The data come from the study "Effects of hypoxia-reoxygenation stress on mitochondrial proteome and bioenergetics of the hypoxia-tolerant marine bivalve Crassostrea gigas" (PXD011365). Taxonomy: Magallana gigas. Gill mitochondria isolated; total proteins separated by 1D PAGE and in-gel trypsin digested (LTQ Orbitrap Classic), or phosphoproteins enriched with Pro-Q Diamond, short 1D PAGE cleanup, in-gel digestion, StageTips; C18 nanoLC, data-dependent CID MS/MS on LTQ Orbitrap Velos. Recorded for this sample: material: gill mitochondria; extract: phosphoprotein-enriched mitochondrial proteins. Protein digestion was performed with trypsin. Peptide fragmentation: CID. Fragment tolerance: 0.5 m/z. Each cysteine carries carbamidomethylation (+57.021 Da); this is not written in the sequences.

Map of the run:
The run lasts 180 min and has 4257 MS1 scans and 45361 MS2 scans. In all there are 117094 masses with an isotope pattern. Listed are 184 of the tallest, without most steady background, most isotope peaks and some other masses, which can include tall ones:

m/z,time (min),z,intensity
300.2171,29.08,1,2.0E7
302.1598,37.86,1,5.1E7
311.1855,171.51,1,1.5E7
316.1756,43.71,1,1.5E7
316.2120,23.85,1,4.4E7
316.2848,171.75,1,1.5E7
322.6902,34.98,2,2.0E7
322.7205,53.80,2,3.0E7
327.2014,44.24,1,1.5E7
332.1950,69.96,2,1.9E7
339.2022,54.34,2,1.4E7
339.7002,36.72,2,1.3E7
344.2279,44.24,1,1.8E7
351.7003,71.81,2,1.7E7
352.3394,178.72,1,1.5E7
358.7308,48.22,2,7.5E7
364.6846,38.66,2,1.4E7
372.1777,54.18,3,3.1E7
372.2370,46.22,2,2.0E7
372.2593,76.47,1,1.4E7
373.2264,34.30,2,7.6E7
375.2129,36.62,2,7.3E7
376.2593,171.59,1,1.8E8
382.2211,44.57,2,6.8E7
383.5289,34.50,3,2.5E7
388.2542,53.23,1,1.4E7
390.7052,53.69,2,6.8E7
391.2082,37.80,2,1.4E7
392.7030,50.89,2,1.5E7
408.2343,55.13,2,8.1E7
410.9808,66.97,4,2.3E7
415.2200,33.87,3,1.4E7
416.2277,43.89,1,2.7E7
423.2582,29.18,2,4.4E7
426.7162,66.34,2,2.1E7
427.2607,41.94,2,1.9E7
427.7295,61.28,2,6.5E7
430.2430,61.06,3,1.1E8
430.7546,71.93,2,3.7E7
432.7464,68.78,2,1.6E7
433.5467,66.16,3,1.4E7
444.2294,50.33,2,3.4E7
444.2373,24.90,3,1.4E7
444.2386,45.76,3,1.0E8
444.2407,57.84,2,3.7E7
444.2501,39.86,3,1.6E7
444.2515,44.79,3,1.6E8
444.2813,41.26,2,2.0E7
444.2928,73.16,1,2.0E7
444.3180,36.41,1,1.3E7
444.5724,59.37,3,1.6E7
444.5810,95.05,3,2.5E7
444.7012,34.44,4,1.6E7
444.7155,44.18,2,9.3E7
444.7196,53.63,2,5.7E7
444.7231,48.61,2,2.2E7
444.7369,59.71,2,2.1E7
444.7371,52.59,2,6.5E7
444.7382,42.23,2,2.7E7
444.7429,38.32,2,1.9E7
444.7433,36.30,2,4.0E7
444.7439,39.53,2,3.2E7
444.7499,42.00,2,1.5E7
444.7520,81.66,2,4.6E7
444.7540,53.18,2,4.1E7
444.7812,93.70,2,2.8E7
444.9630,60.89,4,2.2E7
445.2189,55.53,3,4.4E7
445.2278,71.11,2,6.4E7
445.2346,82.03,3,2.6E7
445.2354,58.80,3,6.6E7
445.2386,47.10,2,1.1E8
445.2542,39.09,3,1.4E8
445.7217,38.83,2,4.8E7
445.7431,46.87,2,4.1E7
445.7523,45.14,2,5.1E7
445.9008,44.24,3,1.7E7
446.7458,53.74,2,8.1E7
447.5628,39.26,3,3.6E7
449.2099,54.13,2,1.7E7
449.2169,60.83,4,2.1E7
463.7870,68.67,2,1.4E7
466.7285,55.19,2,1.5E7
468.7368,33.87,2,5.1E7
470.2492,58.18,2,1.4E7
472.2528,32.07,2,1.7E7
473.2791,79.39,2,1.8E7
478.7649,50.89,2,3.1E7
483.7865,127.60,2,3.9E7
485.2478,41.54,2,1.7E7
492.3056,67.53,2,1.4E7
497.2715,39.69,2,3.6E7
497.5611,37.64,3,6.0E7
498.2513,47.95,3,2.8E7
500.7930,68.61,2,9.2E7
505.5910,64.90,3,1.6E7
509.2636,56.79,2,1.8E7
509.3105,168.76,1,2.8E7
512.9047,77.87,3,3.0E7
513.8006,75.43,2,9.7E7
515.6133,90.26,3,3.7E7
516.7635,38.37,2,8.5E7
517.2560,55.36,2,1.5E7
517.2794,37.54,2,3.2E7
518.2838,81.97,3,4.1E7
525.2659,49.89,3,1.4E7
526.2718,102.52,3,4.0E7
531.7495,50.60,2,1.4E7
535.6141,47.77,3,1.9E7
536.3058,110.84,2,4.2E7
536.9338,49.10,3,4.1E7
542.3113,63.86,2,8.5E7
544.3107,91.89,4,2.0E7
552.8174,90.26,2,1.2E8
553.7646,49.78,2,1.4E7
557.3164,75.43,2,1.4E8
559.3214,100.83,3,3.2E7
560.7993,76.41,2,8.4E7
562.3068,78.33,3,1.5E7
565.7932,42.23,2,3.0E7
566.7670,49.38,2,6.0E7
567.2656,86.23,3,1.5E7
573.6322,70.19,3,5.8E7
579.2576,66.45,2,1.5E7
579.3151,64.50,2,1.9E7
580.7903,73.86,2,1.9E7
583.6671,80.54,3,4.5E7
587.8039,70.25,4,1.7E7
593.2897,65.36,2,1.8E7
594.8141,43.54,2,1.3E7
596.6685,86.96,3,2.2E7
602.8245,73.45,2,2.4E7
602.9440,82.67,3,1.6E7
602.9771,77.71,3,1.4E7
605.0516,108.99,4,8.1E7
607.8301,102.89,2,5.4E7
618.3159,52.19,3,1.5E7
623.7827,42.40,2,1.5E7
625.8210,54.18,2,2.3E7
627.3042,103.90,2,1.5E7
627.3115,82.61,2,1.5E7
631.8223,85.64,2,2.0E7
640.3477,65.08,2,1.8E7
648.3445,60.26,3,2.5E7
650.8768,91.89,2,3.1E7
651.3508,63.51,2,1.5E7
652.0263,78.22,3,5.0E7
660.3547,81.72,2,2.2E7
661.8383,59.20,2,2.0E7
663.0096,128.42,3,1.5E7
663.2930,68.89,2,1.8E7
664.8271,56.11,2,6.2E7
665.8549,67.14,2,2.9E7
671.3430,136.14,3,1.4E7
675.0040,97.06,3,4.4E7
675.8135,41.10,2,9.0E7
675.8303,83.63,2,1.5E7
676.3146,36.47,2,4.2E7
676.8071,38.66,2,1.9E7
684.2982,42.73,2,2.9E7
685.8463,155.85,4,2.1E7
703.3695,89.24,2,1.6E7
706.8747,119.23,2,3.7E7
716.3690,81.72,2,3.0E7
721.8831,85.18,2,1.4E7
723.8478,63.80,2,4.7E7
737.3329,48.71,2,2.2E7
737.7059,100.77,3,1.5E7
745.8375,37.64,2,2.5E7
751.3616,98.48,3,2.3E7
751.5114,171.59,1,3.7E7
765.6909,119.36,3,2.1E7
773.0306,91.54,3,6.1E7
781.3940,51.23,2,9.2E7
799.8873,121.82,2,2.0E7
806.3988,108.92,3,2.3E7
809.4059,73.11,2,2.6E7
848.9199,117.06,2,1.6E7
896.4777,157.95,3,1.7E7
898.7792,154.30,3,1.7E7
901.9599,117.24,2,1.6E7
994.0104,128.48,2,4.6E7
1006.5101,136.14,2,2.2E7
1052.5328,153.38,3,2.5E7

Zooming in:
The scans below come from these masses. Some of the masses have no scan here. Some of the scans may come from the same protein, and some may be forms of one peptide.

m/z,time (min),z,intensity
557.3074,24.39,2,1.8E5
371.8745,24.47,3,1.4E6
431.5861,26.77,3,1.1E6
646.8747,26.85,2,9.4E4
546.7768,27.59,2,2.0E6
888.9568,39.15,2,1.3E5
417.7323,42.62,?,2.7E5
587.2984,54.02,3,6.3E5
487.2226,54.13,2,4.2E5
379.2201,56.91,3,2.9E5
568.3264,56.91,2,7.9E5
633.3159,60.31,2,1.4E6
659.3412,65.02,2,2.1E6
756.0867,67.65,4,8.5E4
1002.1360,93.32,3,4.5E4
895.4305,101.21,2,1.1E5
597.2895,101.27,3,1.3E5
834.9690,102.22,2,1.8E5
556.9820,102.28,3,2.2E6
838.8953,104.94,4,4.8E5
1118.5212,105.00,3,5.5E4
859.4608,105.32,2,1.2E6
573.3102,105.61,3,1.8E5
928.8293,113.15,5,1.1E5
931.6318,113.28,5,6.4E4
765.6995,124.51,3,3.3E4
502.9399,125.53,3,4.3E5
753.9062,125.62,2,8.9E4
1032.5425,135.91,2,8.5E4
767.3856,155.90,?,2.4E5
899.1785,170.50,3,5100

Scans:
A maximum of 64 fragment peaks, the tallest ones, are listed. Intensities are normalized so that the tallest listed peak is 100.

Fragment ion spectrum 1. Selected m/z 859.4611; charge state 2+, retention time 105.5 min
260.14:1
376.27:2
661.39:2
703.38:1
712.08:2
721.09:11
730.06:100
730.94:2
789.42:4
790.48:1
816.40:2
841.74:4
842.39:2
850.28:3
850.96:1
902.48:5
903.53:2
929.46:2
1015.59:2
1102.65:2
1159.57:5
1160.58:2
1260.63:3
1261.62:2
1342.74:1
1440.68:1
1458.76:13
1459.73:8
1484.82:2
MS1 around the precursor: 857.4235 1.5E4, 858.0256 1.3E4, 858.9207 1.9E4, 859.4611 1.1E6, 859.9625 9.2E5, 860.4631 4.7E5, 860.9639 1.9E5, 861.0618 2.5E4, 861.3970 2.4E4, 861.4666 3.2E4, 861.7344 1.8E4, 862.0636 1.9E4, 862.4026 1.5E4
Matched peaks: y4 = 376.27, y7 = 661.39, y8 = 789.42, y9 = 902.48, y10 = 1015.59, y11 = 1102.65, y12 = 1159.57, y13 = 1260.63, y15 = 1458.76, y15^2 = 730.06, b2 = 260.14, b7 = 703.38, b8 = 816.40, b9 = 929.46, b13 = 1342.74, b15 = 1484.82, y15-H2O^2 = 721.09, y8+i = 790.48, y9+i = 903.53, y12+i = 1160.58, y13+i = 1261.62, y15+i = 1459.73
First choice: MQPTTGSLIQSVVAASK
How sure: 0.99
From: Phosphoglycolate phosphatase (CGI_10000993, K1PLM9, Magallana gigas)

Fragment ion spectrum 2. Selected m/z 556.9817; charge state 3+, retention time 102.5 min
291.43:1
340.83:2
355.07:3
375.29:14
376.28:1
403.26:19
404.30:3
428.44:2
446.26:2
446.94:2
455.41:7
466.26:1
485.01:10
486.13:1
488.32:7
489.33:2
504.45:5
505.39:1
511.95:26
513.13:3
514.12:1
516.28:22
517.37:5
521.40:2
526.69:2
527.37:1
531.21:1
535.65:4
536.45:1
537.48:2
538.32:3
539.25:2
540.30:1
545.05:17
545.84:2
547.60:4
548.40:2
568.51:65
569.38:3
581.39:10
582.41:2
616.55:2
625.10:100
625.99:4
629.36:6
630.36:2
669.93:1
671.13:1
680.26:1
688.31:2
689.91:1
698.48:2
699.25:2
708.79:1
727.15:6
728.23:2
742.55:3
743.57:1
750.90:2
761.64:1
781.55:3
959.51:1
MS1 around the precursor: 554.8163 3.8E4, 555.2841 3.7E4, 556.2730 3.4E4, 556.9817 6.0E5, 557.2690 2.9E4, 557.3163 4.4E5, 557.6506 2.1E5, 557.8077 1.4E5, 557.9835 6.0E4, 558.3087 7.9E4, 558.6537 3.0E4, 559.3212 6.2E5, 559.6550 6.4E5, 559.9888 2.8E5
Matched peaks: y5 = 581.39, y7 = 781.55, y8^2 = 455.41, y9^2 = 511.95, y10^2 = 568.51, y11^2 = 625.10, y13^2 = 727.15, y13^3 = 485.01, b10^2 = 545.05, b4-H2O = 403.26, b5-H2O = 516.28, b6-H2O = 629.36, b4-H2O+i = 404.30, b5-H2O+i = 517.37, y5+i = 582.41, b6-H2O+i = 630.36
First choice: ESGFILLQTVPSHIK
How sure: 0.99
From: Zinc transporter 1 (A0A8W8N332, Magallana gigas)

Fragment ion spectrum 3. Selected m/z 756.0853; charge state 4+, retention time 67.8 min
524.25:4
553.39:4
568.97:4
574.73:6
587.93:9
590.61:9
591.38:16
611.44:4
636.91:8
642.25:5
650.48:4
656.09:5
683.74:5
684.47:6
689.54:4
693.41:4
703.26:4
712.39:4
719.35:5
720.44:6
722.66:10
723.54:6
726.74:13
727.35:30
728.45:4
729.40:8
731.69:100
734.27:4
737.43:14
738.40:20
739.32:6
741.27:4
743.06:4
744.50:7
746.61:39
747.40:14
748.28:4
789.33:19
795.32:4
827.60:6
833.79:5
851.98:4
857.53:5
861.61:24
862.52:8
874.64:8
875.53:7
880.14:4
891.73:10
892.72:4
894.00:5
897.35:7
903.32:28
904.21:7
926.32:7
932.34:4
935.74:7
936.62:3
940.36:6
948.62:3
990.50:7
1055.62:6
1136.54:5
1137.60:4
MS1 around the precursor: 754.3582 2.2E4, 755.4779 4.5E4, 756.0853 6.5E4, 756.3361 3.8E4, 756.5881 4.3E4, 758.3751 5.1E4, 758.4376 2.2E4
Matched peaks: no assignments
First choice: unassigned

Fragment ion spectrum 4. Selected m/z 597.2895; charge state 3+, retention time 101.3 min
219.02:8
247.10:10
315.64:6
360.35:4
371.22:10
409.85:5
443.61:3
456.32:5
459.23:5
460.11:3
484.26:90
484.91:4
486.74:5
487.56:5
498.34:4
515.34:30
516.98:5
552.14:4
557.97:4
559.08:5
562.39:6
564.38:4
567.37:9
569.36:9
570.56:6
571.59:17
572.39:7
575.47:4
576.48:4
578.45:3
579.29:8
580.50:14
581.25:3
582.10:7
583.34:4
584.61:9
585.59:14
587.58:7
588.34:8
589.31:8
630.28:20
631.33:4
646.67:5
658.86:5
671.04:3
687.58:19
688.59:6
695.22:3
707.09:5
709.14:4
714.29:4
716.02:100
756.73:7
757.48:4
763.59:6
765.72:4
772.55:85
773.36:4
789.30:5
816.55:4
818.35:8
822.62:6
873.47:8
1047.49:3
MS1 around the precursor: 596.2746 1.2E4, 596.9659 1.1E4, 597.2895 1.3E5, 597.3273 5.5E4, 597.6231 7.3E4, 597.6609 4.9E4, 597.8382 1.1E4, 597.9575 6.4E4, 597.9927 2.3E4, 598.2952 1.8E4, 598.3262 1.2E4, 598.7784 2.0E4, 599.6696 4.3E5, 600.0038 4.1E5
Matched peaks: y12^2 = 658.86, b5 = 630.28, b6 = 687.58, b7 = 816.55, b8 = 873.47, b9^2 = 515.34, y3-H2O = 371.22, b4-H2O = 456.32, b5+i = 631.33, b6+i = 688.59
First choice: ACLERGEGRLMGAIPC
How sure: 0.98
From: Uncharacterized protein (A0A8W8KB47, Magallana gigas)

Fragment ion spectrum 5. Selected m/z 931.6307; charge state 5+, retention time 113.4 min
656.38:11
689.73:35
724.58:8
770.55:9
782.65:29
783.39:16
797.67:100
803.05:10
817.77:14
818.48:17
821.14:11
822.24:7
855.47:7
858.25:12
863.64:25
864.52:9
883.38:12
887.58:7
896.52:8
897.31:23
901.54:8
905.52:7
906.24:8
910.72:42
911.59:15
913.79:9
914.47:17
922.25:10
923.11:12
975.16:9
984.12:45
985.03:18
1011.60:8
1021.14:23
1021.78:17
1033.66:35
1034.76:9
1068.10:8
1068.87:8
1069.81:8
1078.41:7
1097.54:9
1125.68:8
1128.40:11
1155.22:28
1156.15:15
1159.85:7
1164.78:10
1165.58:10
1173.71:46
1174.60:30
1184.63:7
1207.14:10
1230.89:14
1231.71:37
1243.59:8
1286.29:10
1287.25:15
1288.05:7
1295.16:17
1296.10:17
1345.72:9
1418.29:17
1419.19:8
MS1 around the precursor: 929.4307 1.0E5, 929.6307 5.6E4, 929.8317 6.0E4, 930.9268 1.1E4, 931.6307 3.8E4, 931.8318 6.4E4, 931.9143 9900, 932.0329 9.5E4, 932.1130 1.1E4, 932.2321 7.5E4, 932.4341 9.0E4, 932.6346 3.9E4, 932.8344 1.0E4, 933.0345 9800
Matched peaks: y7 = 818.48, y20^2 = 1173.71, y22^2 = 1295.16, y24^2 = 1418.29, b14^2 = 797.67, b16^2 = 910.72, b17^2 = 984.12, b18^2 = 1033.66, b19^2 = 1097.54, b20^2 = 1155.22, y8-NH3 = 914.47, b20^3 or b6 = 770.55
First choice: EIFHNEGIHSTSIQPEFVQDPLE(me)EGEENKTNCILECGPDK
How sure: 0.10
Other candidates: EIFHNEGIHSTSIQPEFVQDPLEE(me)GEENKTNCILECGPDK 0.10; EIFHNEGIHSTSIQPEFVQDPLEEGEE(me)NKTNCILECGPDK 0.05; EIFHNEGIHSTSIQPEFVQDPLEEGE(me)ENKTNCILECGPDK 0.05
The fragments leave the site open.
From: Zinc transporter 1 (A0A8W8N332, Magallana gigas), if the peptide is right

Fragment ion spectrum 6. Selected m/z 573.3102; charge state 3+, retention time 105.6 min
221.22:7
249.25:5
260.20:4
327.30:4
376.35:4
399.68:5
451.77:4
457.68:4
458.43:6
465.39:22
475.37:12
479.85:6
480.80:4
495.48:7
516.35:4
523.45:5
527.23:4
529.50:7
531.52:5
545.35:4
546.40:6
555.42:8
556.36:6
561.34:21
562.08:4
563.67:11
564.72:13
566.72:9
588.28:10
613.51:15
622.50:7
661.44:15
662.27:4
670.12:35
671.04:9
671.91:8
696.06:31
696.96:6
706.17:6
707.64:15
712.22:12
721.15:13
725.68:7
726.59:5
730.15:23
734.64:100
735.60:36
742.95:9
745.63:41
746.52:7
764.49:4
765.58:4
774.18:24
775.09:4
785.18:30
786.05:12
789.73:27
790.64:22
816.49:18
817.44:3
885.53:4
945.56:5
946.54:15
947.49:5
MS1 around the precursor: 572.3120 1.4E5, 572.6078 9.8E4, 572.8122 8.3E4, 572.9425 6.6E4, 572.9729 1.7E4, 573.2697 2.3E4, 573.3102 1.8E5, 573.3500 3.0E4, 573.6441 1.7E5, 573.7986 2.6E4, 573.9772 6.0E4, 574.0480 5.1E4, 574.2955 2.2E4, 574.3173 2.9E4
The same neutral mass as scan 1, in a different charge state and at about the same time. Recurring here: that scan's b2, b8, y4, y7, y8 and y15^2.
Matched peaks: y4 = 376.35, y5 = 475.37, y7 = 661.44, y8 = 789.73, y15^2 = 730.15, b2 = 260.20, b8 = 816.49, b9^2 = 465.39, b10^2 = 529.50, b14^2 = 707.64, b15^2 = 742.95, y15-H2O^2 = 721.15, y16-H2O^2 = 785.18, b12-H2O^2 = 613.51, a6 = 588.28, y7+i = 662.27, b8+i = 817.44
First choice: MQPTTGSLIQSVVAASK
How sure: 0.90
From: Phosphoglycolate phosphatase (CGI_10000993, K1PLM9, Magallana gigas)

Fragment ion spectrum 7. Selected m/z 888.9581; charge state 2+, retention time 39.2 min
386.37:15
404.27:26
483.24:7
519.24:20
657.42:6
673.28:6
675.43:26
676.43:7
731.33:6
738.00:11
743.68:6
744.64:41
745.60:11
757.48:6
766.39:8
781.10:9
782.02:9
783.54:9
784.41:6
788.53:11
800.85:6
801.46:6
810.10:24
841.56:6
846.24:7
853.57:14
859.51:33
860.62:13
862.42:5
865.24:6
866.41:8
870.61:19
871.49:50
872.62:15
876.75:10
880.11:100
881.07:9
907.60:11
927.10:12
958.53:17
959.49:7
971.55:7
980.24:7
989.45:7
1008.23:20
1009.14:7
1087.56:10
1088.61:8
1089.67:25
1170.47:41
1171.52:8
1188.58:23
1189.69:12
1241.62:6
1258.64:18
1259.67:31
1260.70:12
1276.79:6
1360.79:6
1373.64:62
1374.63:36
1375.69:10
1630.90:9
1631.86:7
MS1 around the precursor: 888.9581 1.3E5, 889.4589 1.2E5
Matched peaks: y4 = 404.27, y5 = 519.24, y6 = 675.43, y7 = 788.53, y8 = 859.51, y9 = 958.53, y10 = 1087.56, y11 = 1188.58, y12 = 1259.67, y13 = 1360.79, y14^2 = 738.00, y16^2 = 810.10, b11 = 989.45, b13 = 1258.64, b14 = 1373.64, b16^2 = 766.39, b17 = 1630.90, y6-H2O = 657.42, y8-H2O = 841.56, y16-H2O^2 = 800.85, b8-NH3 = 673.28, b11-H2O = 971.55, prec-H2O^2 = 880.11, y6+i = 676.43, y8+i = 860.62, y9+i = 959.49, y10+i = 1088.61, y11+i = 1189.69, y12+i = 1260.70, b14+i = 1374.63, b17+i = 1631.86
First choice: SAGSNTATEVAIRN(deam)GTVK
How sure: 0.98
From: Zinc transporter 1 (A0A8W8N332, Magallana gigas)

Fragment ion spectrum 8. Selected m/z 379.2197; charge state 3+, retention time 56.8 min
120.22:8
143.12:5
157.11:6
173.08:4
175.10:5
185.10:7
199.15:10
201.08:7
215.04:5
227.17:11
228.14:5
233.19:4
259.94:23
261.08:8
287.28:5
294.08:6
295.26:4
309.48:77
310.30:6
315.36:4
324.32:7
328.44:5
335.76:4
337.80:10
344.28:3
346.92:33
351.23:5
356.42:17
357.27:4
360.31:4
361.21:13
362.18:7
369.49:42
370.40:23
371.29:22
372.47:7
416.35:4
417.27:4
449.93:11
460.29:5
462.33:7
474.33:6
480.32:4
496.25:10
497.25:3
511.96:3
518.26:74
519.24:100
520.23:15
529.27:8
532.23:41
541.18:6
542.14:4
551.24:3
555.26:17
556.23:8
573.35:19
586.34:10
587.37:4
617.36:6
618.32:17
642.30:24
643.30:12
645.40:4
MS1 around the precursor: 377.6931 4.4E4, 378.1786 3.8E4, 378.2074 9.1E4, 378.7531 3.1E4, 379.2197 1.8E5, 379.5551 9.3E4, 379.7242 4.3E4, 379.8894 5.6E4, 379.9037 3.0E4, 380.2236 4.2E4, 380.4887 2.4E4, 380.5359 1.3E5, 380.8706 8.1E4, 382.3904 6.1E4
Matched peaks: y3 = 346.92, y4 = 462.33, y5 = 519.24, y6 = 618.32, b4 = 518.26, b5 = 617.36, b6^2 = 337.80, b5^2 or y6^2 = 309.48, imm. F = 120.22, y5+i = 520.23
First choice: RTLFVGDSLK
How sure: 0.98
From: Phosphoglycolate phosphatase (CGI_10000993, K1PLM9, Magallana gigas)

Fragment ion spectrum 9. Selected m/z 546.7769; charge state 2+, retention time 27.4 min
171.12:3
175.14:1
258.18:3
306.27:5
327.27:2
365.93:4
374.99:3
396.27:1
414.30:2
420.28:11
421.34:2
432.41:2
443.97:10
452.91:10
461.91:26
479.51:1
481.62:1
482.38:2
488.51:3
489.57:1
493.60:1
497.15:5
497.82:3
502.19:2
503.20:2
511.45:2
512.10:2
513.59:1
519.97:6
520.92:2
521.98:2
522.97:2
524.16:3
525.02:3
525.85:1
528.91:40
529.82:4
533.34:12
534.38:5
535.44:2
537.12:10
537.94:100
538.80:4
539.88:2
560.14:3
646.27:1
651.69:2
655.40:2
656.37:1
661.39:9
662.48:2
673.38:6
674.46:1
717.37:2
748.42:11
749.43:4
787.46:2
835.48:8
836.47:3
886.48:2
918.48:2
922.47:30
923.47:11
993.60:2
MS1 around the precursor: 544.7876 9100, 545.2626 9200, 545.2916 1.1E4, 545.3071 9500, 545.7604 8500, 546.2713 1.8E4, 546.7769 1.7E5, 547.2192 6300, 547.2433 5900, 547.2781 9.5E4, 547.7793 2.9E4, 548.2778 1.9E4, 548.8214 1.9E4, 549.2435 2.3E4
Matched peaks: y2 = 306.27, y3 = 420.28, y4 = 533.34, y5 = 661.39, y6 = 748.42, y7 = 835.48, y8 = 922.47, y8^2 = 461.91, b2 = 171.12, b3 = 258.18, b7 = 673.38, b8 = 787.46, b9 = 918.48, y8-H2O^2 = 452.91, b4-H2O = 327.27, prec-H2O^2 = 537.94, y3+i = 421.34, y4+i = 534.38, y5+i = 662.48, b7+i = 674.46, y6+i = 749.43, y7+i = 836.47, y8+i = 923.47
First choice: VASSSQLNMR
How sure: 0.99
From: a variant or close relative of Zinc transporter 1 (A0A8W8N332, Magallana gigas)

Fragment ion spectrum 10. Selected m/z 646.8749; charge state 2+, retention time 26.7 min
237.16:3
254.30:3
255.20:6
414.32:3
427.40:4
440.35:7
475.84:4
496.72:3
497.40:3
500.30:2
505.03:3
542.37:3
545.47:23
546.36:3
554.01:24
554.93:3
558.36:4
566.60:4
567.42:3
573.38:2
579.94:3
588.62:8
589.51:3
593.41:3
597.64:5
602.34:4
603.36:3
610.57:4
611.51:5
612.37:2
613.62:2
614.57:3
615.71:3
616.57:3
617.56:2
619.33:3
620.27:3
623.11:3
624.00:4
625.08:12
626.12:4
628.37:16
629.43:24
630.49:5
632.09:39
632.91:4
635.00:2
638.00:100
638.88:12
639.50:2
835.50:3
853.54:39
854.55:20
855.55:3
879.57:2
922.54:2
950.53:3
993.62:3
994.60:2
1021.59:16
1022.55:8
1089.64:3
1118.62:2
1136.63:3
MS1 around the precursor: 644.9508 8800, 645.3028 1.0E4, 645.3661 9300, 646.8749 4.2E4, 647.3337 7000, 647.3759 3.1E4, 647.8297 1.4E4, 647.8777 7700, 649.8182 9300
Matched peaks: y4 = 414.32, y5 = 542.37, y8 = 853.54, y10^2 = 554.01, b4 = 440.35, b8 = 879.57, b9 = 950.53, b10 = 1021.59, b11 = 1118.62, y2-NH3 = 255.20, y8-H2O = 835.50, y10-NH3 = 1089.64, y11-H2O^2 = 588.62, prec-H2O^2 = 638.00, y8+i = 854.55, b10+i = 1022.55
First choice: VSPRPTLQAAPR
How sure: 0.99
From: 28S ribosomal protein S18c, mitochondrial (A0A8W8IPR2, Magallana gigas)

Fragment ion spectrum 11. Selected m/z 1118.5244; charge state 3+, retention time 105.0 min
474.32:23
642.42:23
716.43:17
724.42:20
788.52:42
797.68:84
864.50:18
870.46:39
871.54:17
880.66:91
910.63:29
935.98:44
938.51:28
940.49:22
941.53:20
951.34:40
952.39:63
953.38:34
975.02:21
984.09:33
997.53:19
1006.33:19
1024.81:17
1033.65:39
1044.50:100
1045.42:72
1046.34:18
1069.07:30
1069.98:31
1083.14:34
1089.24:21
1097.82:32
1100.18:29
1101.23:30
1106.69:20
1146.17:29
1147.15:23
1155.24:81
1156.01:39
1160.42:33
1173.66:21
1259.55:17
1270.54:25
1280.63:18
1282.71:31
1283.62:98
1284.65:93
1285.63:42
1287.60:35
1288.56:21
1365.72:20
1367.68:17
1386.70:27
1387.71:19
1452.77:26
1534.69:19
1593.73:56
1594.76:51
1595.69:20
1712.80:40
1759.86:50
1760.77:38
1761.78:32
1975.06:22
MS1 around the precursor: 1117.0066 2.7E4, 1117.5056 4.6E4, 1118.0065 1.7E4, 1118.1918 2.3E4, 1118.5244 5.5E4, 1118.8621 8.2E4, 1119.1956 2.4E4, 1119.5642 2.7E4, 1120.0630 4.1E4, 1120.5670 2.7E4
Matched peaks: y8^2 = 474.32, y9 = 1044.50, y11 = 1287.60, y12 = 1386.70, y15 = 1759.86, y15^2 = 880.66, b8 = 940.49, b14 = 1593.73, b14^2 = 797.68, b16^2 = 910.63, b17^2 = 984.09, b18^2 = 1033.65, b19^2 = 1097.82, b20^2 = 1155.24, y11-NH3 = 1270.54, b14-H2O^2 = 788.52, b17-H2O^2 = 975.02, b18-H2O^2 = 1024.81, b20-H2O^2 = 1146.17, y9+i = 1045.42, y11+i = 1288.56, y12+i = 1387.71, b14+i = 1594.76, y15+i = 1760.77
First choice: EIFHNEGIHSTSIQPEFVQDPLEEGEENK at M+1
How sure: 0.70
Other candidates: EIFHNEGIHSTSIQPEFVQDPLEEGEEN(deam)K 0.15
From: Zinc transporter 1 (A0A8W8N332, Magallana gigas)

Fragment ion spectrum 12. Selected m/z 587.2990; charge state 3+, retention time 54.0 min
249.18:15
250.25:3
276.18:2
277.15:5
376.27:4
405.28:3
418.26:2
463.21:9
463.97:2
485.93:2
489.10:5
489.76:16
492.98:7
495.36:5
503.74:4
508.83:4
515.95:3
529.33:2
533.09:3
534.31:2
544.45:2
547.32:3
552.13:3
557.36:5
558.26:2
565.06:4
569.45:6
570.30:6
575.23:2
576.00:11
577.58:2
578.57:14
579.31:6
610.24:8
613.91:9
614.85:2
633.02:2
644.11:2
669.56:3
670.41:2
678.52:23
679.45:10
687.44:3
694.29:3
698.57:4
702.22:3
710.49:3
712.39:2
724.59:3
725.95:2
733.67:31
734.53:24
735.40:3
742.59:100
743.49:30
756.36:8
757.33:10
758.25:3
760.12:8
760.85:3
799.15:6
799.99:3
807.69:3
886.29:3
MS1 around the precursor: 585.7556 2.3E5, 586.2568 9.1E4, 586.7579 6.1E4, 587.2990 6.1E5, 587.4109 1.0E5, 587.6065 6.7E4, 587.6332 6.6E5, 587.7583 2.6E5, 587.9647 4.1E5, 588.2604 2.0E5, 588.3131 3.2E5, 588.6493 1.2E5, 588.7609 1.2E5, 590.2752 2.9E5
Matched peaks: y2 = 276.18, y6 = 760.12, y9^2 = 557.36, y10^2 = 613.91, y12^2 = 742.59, b2 = 277.15, a2 = 249.18, y11^2 or b11^2 = 678.52
First choice: YIQELESHVKQEEK
How sure: 0.99
From: 28S ribosomal protein S18c, mitochondrial (A0A8W8IPR2, Magallana gigas)

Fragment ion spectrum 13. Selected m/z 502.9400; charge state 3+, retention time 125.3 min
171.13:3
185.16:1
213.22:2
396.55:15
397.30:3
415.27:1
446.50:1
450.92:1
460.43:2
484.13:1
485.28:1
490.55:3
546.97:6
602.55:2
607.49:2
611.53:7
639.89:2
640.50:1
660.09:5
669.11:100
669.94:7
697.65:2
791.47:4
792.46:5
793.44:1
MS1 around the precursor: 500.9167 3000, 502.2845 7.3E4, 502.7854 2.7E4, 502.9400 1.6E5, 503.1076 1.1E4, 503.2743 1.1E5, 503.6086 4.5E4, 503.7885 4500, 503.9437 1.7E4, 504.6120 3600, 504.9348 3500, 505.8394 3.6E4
Matched peaks: y5 = 607.49, y8^2 = 490.55, y9^2 = 546.97, y10^2 = 611.53, y11^2 = 669.11, b2 = 171.13, y11-H2O^2 = 660.09, b4-H2O = 397.30
First choice: GLDEIKDEFSLLK
How sure: 0.99
From: 28S ribosomal protein S18c, mitochondrial (A0A8W8IPR2, Magallana gigas)

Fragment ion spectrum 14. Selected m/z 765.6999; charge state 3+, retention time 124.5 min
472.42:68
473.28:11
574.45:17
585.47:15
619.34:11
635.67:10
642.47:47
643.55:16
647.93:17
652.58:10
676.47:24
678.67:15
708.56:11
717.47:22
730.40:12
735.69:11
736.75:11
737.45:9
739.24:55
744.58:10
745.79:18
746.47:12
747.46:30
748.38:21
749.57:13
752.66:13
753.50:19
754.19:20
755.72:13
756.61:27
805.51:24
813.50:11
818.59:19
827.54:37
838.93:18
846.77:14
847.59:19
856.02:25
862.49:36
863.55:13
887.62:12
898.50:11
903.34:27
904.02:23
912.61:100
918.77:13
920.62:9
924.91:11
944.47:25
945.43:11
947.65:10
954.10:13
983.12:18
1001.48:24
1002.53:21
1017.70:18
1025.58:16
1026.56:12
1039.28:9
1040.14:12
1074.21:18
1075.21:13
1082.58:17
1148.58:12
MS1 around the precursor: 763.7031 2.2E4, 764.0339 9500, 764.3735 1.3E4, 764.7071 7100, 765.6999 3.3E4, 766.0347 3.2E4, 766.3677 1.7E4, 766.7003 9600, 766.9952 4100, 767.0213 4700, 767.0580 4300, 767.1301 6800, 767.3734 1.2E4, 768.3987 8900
Matched peaks: y4 = 472.42, y5 = 585.47, y6 = 642.47, y7 = 805.51, y8 = 862.49, y9 = 1025.58, y10 = 1082.58, y20^2 = 1039.28, b9 = 898.50, b14^2 = 717.47, b15^2 = 745.79, b18^2 = 912.61, b20^2 = 1017.70, y4+i = 473.28, y6+i = 643.55, y8+i = 863.55, y9+i = 1026.56
First choice: FAHDN(deam)GPASLMAGYGYGLPLSR
How sure: 0.80
From: Protein-serine/threonine kinase (CGI_10016563, K1RCH3, Magallana gigas), if the peptide is right

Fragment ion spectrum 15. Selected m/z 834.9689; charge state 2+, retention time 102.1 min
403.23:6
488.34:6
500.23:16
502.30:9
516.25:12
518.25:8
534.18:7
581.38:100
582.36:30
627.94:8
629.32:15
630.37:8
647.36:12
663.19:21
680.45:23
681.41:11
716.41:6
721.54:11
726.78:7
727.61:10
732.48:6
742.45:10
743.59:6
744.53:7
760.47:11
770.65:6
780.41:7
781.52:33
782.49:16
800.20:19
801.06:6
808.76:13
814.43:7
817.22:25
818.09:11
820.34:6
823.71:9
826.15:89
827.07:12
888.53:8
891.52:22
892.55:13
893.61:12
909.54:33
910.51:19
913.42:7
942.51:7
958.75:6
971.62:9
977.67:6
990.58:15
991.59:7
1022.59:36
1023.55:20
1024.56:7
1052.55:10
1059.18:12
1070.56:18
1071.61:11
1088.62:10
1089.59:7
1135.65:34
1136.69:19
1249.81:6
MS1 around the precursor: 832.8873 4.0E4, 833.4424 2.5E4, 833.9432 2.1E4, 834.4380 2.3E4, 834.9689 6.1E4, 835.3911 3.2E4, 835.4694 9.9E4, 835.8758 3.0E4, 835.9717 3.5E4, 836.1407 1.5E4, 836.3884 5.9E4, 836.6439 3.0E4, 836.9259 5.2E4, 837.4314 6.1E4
Matched peaks: y5 = 581.38, y6 = 680.45, y7 = 781.52, y8 = 909.54, y9 = 1022.59, y10 = 1135.65, y14^2 = 770.65, b5 = 534.18, b6 = 647.36, b7 = 760.47, b8 = 888.53, b10 = 1088.62, y8-H2O = 891.52, b4-H2O = 403.23, b5-H2O = 516.25, b6-H2O = 629.32, b7-H2O = 742.45, b9-H2O = 971.62, b10-H2O = 1070.56, a7 = 732.48, prec-H2O^2 = 826.15, y5+i = 582.36, y6+i = 681.41, b7-H2O+i = 743.59, y7+i = 782.49, y8+i = 910.51, y9+i = 1023.55, b10+i = 1089.59, y10+i = 1136.69
First choice: ESGFILLQTVPSHIK
How sure: 0.99
From: Zinc transporter 1 (A0A8W8N332, Magallana gigas)

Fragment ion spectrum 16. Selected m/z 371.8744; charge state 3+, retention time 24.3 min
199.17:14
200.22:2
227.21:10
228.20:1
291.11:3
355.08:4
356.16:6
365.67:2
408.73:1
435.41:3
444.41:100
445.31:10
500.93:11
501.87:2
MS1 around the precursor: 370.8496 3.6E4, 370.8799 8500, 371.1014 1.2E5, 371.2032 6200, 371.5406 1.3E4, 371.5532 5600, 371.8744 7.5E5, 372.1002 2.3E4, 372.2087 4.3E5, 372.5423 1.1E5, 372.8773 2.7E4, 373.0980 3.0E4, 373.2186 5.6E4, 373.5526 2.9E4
Matched peaks: y8^2 = 444.41, y9^2 = 500.93, b2 = 227.21, y6-H2O^2 = 356.16, y8-H2O^2 = 435.41, a2 = 199.17
First choice: IIASAHITCK
How sure: 0.90
From: Zinc transporter 1 (A0A8W8N332, Magallana gigas)

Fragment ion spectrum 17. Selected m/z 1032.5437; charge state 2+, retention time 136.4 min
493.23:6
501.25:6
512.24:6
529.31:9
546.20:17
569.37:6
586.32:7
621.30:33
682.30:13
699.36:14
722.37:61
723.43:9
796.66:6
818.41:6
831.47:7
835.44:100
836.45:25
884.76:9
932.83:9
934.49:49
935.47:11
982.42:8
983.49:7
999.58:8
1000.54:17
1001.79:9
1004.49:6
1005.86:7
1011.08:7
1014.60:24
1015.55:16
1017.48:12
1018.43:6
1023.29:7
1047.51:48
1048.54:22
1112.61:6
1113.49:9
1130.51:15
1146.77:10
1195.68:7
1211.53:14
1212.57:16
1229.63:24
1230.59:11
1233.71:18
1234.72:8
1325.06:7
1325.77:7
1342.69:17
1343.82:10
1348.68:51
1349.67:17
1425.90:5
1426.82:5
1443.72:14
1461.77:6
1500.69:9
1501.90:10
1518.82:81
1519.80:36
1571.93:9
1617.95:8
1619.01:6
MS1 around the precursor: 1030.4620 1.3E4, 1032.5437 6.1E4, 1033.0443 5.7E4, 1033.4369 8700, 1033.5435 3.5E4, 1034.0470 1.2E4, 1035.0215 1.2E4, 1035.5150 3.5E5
Matched peaks: y4 = 493.23, y6 = 621.30, y7 = 722.37, y8 = 835.44, y9 = 934.49, y10 = 1047.51, y11 = 1146.77, y12 = 1233.71, y13 = 1348.68, y14 = 1461.77, y15 = 1518.82, y16 = 1617.95, b5 = 546.20, b8 = 831.47, b10 = 1017.48, b11 = 1130.51, b12 = 1229.63, b13 = 1342.69, b14 = 1443.72, b15 = 1500.69, b16 = 1571.93, y8-NH3 = 818.41, b5-NH3 = 529.31, b6-NH3 = 586.32, b7-NH3 = 699.36, b10-NH3 = 1000.54, b11-H2O = 1112.61, b11-NH3 = 1113.49, b12-H2O = 1211.53, b12-NH3 = 1212.57, b13-NH3 = 1325.77, b14-H2O = 1425.90, y7+i = 723.43, y8+i = 836.45, y9+i = 935.47, b10+i = 1018.43, y10+i = 1048.54, b12+i = 1230.59, y12+i = 1234.72, b13+i = 1343.82, y13+i = 1349.67, y15+i = 1519.80, y16+i = 1619.01
First choice: FANNVGIDSVLVLTGANTMK
How sure: 0.99
From: Phosphoglycolate phosphatase (CGI_10000993, K1PLM9, Magallana gigas)

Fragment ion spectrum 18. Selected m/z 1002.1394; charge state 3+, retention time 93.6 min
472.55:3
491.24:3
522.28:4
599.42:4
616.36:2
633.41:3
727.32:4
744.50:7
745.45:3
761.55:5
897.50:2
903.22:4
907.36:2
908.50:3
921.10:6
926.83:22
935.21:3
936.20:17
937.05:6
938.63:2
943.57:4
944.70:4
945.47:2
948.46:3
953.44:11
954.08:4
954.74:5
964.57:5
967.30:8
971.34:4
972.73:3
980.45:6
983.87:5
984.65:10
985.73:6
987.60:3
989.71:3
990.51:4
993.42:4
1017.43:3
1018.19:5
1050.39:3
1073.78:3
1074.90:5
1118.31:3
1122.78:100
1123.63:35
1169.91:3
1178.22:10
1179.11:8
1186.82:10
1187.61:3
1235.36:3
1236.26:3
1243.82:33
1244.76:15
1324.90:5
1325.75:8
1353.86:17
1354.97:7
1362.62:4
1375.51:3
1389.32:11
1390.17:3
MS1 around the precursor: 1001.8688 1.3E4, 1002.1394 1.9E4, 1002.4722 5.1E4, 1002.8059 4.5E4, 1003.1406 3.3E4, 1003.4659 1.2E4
Matched peaks: y17^2 = 936.20, y18^2 = 1017.43, y20^2 = 1122.78, y21^2 = 1186.82, y22^2 = 1243.82, y24^2 = 1353.86, y25^2 = 1389.32, b6 = 633.41, b7 = 761.55, b9-H2O = 953.44, y25^3 or y17-H2O^2 = 926.83
First choice: LNAGYNQPLYGTTSAETYDHSNAFLEK
How sure: 0.99
From: Major facilitator superfamily associated domain-containing protein (A0A8W8N9Q2, Magallana gigas)

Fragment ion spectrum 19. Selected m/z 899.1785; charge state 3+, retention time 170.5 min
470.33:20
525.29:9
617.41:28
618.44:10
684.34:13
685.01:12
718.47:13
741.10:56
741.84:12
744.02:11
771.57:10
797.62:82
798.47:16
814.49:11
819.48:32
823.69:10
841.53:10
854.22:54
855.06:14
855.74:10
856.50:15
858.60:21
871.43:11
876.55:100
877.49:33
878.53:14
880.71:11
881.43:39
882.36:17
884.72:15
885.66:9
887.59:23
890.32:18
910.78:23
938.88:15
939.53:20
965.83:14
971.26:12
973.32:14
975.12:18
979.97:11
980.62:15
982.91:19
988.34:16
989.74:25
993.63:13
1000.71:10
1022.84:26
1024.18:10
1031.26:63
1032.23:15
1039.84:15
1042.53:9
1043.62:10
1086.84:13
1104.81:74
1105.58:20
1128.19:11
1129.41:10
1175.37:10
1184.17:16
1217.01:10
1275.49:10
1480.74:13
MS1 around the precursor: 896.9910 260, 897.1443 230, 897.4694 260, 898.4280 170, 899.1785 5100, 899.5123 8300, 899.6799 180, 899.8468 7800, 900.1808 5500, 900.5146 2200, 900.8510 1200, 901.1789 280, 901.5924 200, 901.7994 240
Matched peaks: y4 = 470.33, y5 = 617.41, y6 = 718.47, y7 = 819.48, y8 = 876.55, b4 = 525.29, b12^2 = 684.34, b13 = 1480.74, b13^2 = 741.10, b14^2 = 797.62, b15^2 = 854.22, b16^2 = 910.78, b23^2 = 1275.49, b18-H2O^2 = 980.62, b19-H2O^2 = 1031.26, b20-H2O^2 = 1104.81, b18^2 or y9 = 989.74, y5+i = 618.44, y8+i = 877.49
First choice: FYVDPAMSIIMVIIILGTTFPLLK
How sure: 0.90
From: Zinc transporter 1 (A0A8W8N332, Magallana gigas)

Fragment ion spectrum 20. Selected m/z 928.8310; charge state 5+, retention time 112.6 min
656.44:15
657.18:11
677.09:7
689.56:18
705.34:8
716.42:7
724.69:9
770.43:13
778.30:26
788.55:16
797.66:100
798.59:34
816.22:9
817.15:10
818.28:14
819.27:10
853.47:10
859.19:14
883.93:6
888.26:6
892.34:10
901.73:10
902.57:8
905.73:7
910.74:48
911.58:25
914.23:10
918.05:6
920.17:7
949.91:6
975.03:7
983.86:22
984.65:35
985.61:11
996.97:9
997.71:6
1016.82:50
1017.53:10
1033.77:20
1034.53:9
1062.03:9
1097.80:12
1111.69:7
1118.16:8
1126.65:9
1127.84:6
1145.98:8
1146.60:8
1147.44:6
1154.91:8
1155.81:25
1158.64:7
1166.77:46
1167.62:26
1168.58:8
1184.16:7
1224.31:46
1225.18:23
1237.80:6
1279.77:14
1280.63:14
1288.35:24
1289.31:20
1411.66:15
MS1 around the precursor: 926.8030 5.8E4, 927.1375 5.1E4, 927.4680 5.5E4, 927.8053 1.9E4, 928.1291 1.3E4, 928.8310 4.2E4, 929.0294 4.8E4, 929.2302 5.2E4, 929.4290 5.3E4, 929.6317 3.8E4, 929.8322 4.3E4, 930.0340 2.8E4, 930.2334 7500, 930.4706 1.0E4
Matched peaks: y6 = 705.34, y7 = 818.28, y17^2 = 996.97, y19^2 = 1118.16, y20^2 = 1166.77, y20^3 = 778.30, y21^2 = 1224.31, y22^2 = 1288.35, y22^3 = 859.19, y23^3 = 892.34, y26^3 = 1016.82, b6 = 770.43, b12^2 = 677.09, b14^2 = 797.66, b16^2 = 910.74, b18^2 = 1033.77, b19^2 = 1097.80, b20^2 = 1154.91, b30^3 or b20-H2O^2 = 1145.98
First choice: EIFHNEGIHSTSIQPEFVQDPLEEGEENKTNCILECGPDK
How sure: 0.90
From: Zinc transporter 1 (A0A8W8N332, Magallana gigas)

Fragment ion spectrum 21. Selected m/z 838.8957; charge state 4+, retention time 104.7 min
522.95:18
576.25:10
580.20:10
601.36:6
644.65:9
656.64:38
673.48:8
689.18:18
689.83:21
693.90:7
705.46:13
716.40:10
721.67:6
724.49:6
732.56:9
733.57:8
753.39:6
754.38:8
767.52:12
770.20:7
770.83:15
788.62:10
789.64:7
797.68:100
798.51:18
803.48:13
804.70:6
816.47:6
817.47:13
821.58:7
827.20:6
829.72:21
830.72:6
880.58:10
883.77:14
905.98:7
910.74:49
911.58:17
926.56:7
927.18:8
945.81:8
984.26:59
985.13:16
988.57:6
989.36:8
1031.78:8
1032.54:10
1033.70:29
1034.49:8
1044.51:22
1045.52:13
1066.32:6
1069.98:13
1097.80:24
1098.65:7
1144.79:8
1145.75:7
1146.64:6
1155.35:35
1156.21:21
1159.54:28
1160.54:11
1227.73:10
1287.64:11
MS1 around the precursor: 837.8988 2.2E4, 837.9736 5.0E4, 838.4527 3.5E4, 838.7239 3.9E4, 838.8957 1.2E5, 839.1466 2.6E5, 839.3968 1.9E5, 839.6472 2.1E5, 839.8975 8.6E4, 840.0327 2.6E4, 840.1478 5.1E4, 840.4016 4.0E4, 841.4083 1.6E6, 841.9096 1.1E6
Relative to scan 20, the neutral mass is about 1287.56 Da lighter. Recurring here: that scan's b14^2, b16^2, b18^2, b19^2 and b20^2. Moved by the same mass, divided by the ion's charge: that scan's y20^2 to 522.95 (y9^2 here), y22^2 to 644.65 (y11^2 here).
Matched peaks: y5 = 576.25, y6 = 705.46, y9 = 1044.51, y9^2 = 522.95, y10 = 1159.54, y11 = 1287.64, y11^2 = 644.65, y12^2 = 693.90, y13^2 = 767.52, y15^2 = 880.58, b14^2 = 797.68, b16^2 = 910.74, b17^2 = 984.26, b17^3 = 656.64, b18^2 = 1033.70, b19^2 = 1097.80, b20^2 = 1155.35, b23^3 = 883.77, y7-H2O = 816.47, y7-NH3 = 817.47, b6-NH3 = 753.39, b14-H2O^2 = 788.62, b27^3 or y27-H2O^3 = 1031.78, y9+i = 1045.52, y10+i = 1160.54
First choice: EIFHNEGIHSTSIQPEFVQDPLEEGEENK
How sure: 0.99
From: Zinc transporter 1 (A0A8W8N332, Magallana gigas)

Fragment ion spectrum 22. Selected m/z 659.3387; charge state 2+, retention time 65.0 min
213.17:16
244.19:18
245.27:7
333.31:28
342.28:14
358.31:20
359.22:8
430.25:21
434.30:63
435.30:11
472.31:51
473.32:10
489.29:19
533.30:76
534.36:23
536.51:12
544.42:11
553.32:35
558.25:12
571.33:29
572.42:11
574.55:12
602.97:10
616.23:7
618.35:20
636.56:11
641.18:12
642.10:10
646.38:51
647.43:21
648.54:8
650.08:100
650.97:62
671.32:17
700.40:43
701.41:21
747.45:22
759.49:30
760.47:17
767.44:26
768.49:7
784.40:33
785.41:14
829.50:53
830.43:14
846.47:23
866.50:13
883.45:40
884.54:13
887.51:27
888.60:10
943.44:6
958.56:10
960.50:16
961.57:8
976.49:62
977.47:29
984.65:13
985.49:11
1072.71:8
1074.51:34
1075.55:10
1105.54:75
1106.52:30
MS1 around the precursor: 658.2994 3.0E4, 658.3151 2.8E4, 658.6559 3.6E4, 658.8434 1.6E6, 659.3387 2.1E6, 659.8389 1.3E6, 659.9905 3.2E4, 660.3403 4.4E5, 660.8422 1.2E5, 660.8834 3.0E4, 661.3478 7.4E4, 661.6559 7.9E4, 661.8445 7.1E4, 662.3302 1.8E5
Matched peaks: y2 = 244.19, y3 = 358.31, y4 = 472.31, y5 = 571.33, y6 = 700.40, y7 = 829.50, y8 = 976.49, y9 = 1105.54, y9^2 = 553.32, y10^2 = 602.97, b2 = 213.17, b3 = 342.28, b4 = 489.29, b5 = 618.35, b6 = 747.45, b7 = 846.47, b8 = 960.50, b9 = 1074.51, b8-NH3 = 943.44, prec-H2O^2 = 650.08, y4+i = 473.32, y5+i = 572.42, y6+i = 701.41, y7+i = 830.43, b8+i = 961.57, y8+i = 977.47, b9+i = 1075.55, y9+i = 1106.52
First choice: LVEFEEVNNPK
How sure: 0.99
From: Zinc transporter 1 (A0A8W8N332, Magallana gigas)

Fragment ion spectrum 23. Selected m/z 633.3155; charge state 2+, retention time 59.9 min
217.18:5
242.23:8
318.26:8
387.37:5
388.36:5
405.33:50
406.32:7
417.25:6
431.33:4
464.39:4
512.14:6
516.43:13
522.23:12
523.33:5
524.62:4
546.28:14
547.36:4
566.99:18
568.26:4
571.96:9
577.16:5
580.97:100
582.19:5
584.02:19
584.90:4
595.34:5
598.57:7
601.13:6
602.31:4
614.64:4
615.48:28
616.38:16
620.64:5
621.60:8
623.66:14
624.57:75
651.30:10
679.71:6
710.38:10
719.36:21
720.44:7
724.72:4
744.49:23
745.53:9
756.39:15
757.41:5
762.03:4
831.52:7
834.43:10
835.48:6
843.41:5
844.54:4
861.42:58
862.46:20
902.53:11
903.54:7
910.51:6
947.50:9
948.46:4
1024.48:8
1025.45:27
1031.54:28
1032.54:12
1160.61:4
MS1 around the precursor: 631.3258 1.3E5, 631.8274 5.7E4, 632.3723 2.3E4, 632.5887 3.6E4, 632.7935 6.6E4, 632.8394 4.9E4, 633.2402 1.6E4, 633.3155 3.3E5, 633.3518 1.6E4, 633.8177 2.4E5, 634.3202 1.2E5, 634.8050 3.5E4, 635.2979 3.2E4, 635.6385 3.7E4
Matched peaks: y5 = 522.23, y6 = 651.30, y8 = 861.42, y9 = 1024.48, b2 = 242.23, b3 = 405.33, b5 = 615.48, b6 = 744.49, b7 = 831.52, b8 = 902.53, b9 = 1031.54, b9^2 = 516.43, b10 = 1160.61, b10^2 = 580.97, y2-H2O = 217.18, y4-H2O = 417.25, y8-H2O = 843.41, b3-H2O = 387.37, prec-H2O^2 = 624.57, b3+i = 406.32, y5+i = 523.33, b6+i = 745.53, y8+i = 862.46, b8+i = 903.54, b9+i = 1032.54
First choice: KLYPIESAEES
How sure: 0.99
From: Cytochrome b-c1 complex subunit 9 (CGI_10008752, K1QVJ4, Magallana gigas)

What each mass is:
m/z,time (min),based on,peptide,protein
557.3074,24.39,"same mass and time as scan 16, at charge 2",IIASAHITCK,Zinc transporter 1 (A0A8W8N332)
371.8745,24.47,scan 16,IIASAHITCK,Zinc transporter 1 (A0A8W8N332)
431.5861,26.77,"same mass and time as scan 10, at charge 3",VSPRPTLQAAPR,"28S ribosomal protein S18c, mitochondrial (A0A8W8IPR2)"
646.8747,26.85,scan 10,VSPRPTLQAAPR,"28S ribosomal protein S18c, mitochondrial (A0A8W8IPR2)"
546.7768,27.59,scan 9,VASSSQLNMR,a variant or close relative of Zinc transporter 1 (A0A8W8N332)
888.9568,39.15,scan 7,SAGSNTATEVAIRN(deam)GTVK,Zinc transporter 1 (A0A8W8N332)
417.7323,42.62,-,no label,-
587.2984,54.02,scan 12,YIQELESHVKQEEK,"28S ribosomal protein S18c, mitochondrial (A0A8W8IPR2)"
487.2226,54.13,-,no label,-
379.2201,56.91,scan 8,RTLFVGDSLK,Phosphoglycolate phosphatase (K1PLM9)
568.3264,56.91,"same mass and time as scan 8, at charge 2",RTLFVGDSLK,Phosphoglycolate phosphatase (K1PLM9)
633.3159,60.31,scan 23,KLYPIESAEES,Cytochrome b-c1 complex subunit 9 (K1QVJ4)
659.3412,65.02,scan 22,LVEFEEVNNPK,Zinc transporter 1 (A0A8W8N332)
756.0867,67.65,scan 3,no label,-
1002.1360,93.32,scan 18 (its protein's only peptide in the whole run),LNAGYNQPLYGTTSAETYDHSNAFLEK,Major facilitator superfamily associated domain-containing protein (A0A8W8N9Q2) (rests on one peptide)
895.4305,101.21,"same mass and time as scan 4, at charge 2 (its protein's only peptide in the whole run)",ACLERGEGRLMGAIPC,Uncharacterized protein (A0A8W8KB47) (rests on one peptide)
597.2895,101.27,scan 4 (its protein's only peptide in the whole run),ACLERGEGRLMGAIPC,Uncharacterized protein (A0A8W8KB47) (rests on one peptide)
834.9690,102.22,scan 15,ESGFILLQTVPSHIK,Zinc transporter 1 (A0A8W8N332)
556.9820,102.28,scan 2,ESGFILLQTVPSHIK,Zinc transporter 1 (A0A8W8N332)
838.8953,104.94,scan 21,EIFHNEGIHSTSIQPEFVQDPLEEGEENK,Zinc transporter 1 (A0A8W8N332)
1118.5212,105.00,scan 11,EIFHNEGIHSTSIQPEFVQDPLEEGEENK at M+1 (modification uncertain),Zinc transporter 1 (A0A8W8N332)
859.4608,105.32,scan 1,MQPTTGSLIQSVVAASK,Phosphoglycolate phosphatase (K1PLM9)
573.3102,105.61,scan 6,MQPTTGSLIQSVVAASK,Phosphoglycolate phosphatase (K1PLM9)
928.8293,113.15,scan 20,EIFHNEGIHSTSIQPEFVQDPLEEGEENKTNCILECGPDK,Zinc transporter 1 (A0A8W8N332)
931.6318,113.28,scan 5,EIFHNEGIHSTSIQPEFVQDPLE(me)EGEENKTNCILECGPDK (only a guess),"Zinc transporter 1 (A0A8W8N332), if the peptide is right"
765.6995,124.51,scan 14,FAHDN(deam)GPASLMAGYGYGLPLSR (uncertain),"Protein-serine/threonine kinase (K1RCH3), if the peptide is right"
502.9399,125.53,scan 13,GLDEIKDEFSLLK,"28S ribosomal protein S18c, mitochondrial (A0A8W8IPR2)"
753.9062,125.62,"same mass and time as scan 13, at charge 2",GLDEIKDEFSLLK,"28S ribosomal protein S18c, mitochondrial (A0A8W8IPR2)"
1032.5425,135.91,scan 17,FANNVGIDSVLVLTGANTMK,Phosphoglycolate phosphatase (K1PLM9)
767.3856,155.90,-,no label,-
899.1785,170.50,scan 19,FYVDPAMSIIMVIIILGTTFPLLK,Zinc transporter 1 (A0A8W8N332)

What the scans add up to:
- Scans 1, 6, 8 and 17: 3 peptides of Phosphoglycolate phosphatase (CGI_10000993, K1PLM9, Magallana gigas). These scans cover residues 242-258, 286-295 and 300-319 of its 342 residues.
- Scans 2, 7, 9, 11, 15, 16, 19, 20, 21 and 22: 8 peptides of Zinc transporter 1 (A0A8W8N332, Magallana gigas) or of its close relatives. Scan 5 may belong here too.
- Scans 10, 12 and 13: 3 peptides of 28S ribosomal protein S18c, mitochondrial (A0A8W8IPR2, Magallana gigas). These scans cover residues 79-90, 98-111 and 139-151 of its 244 residues.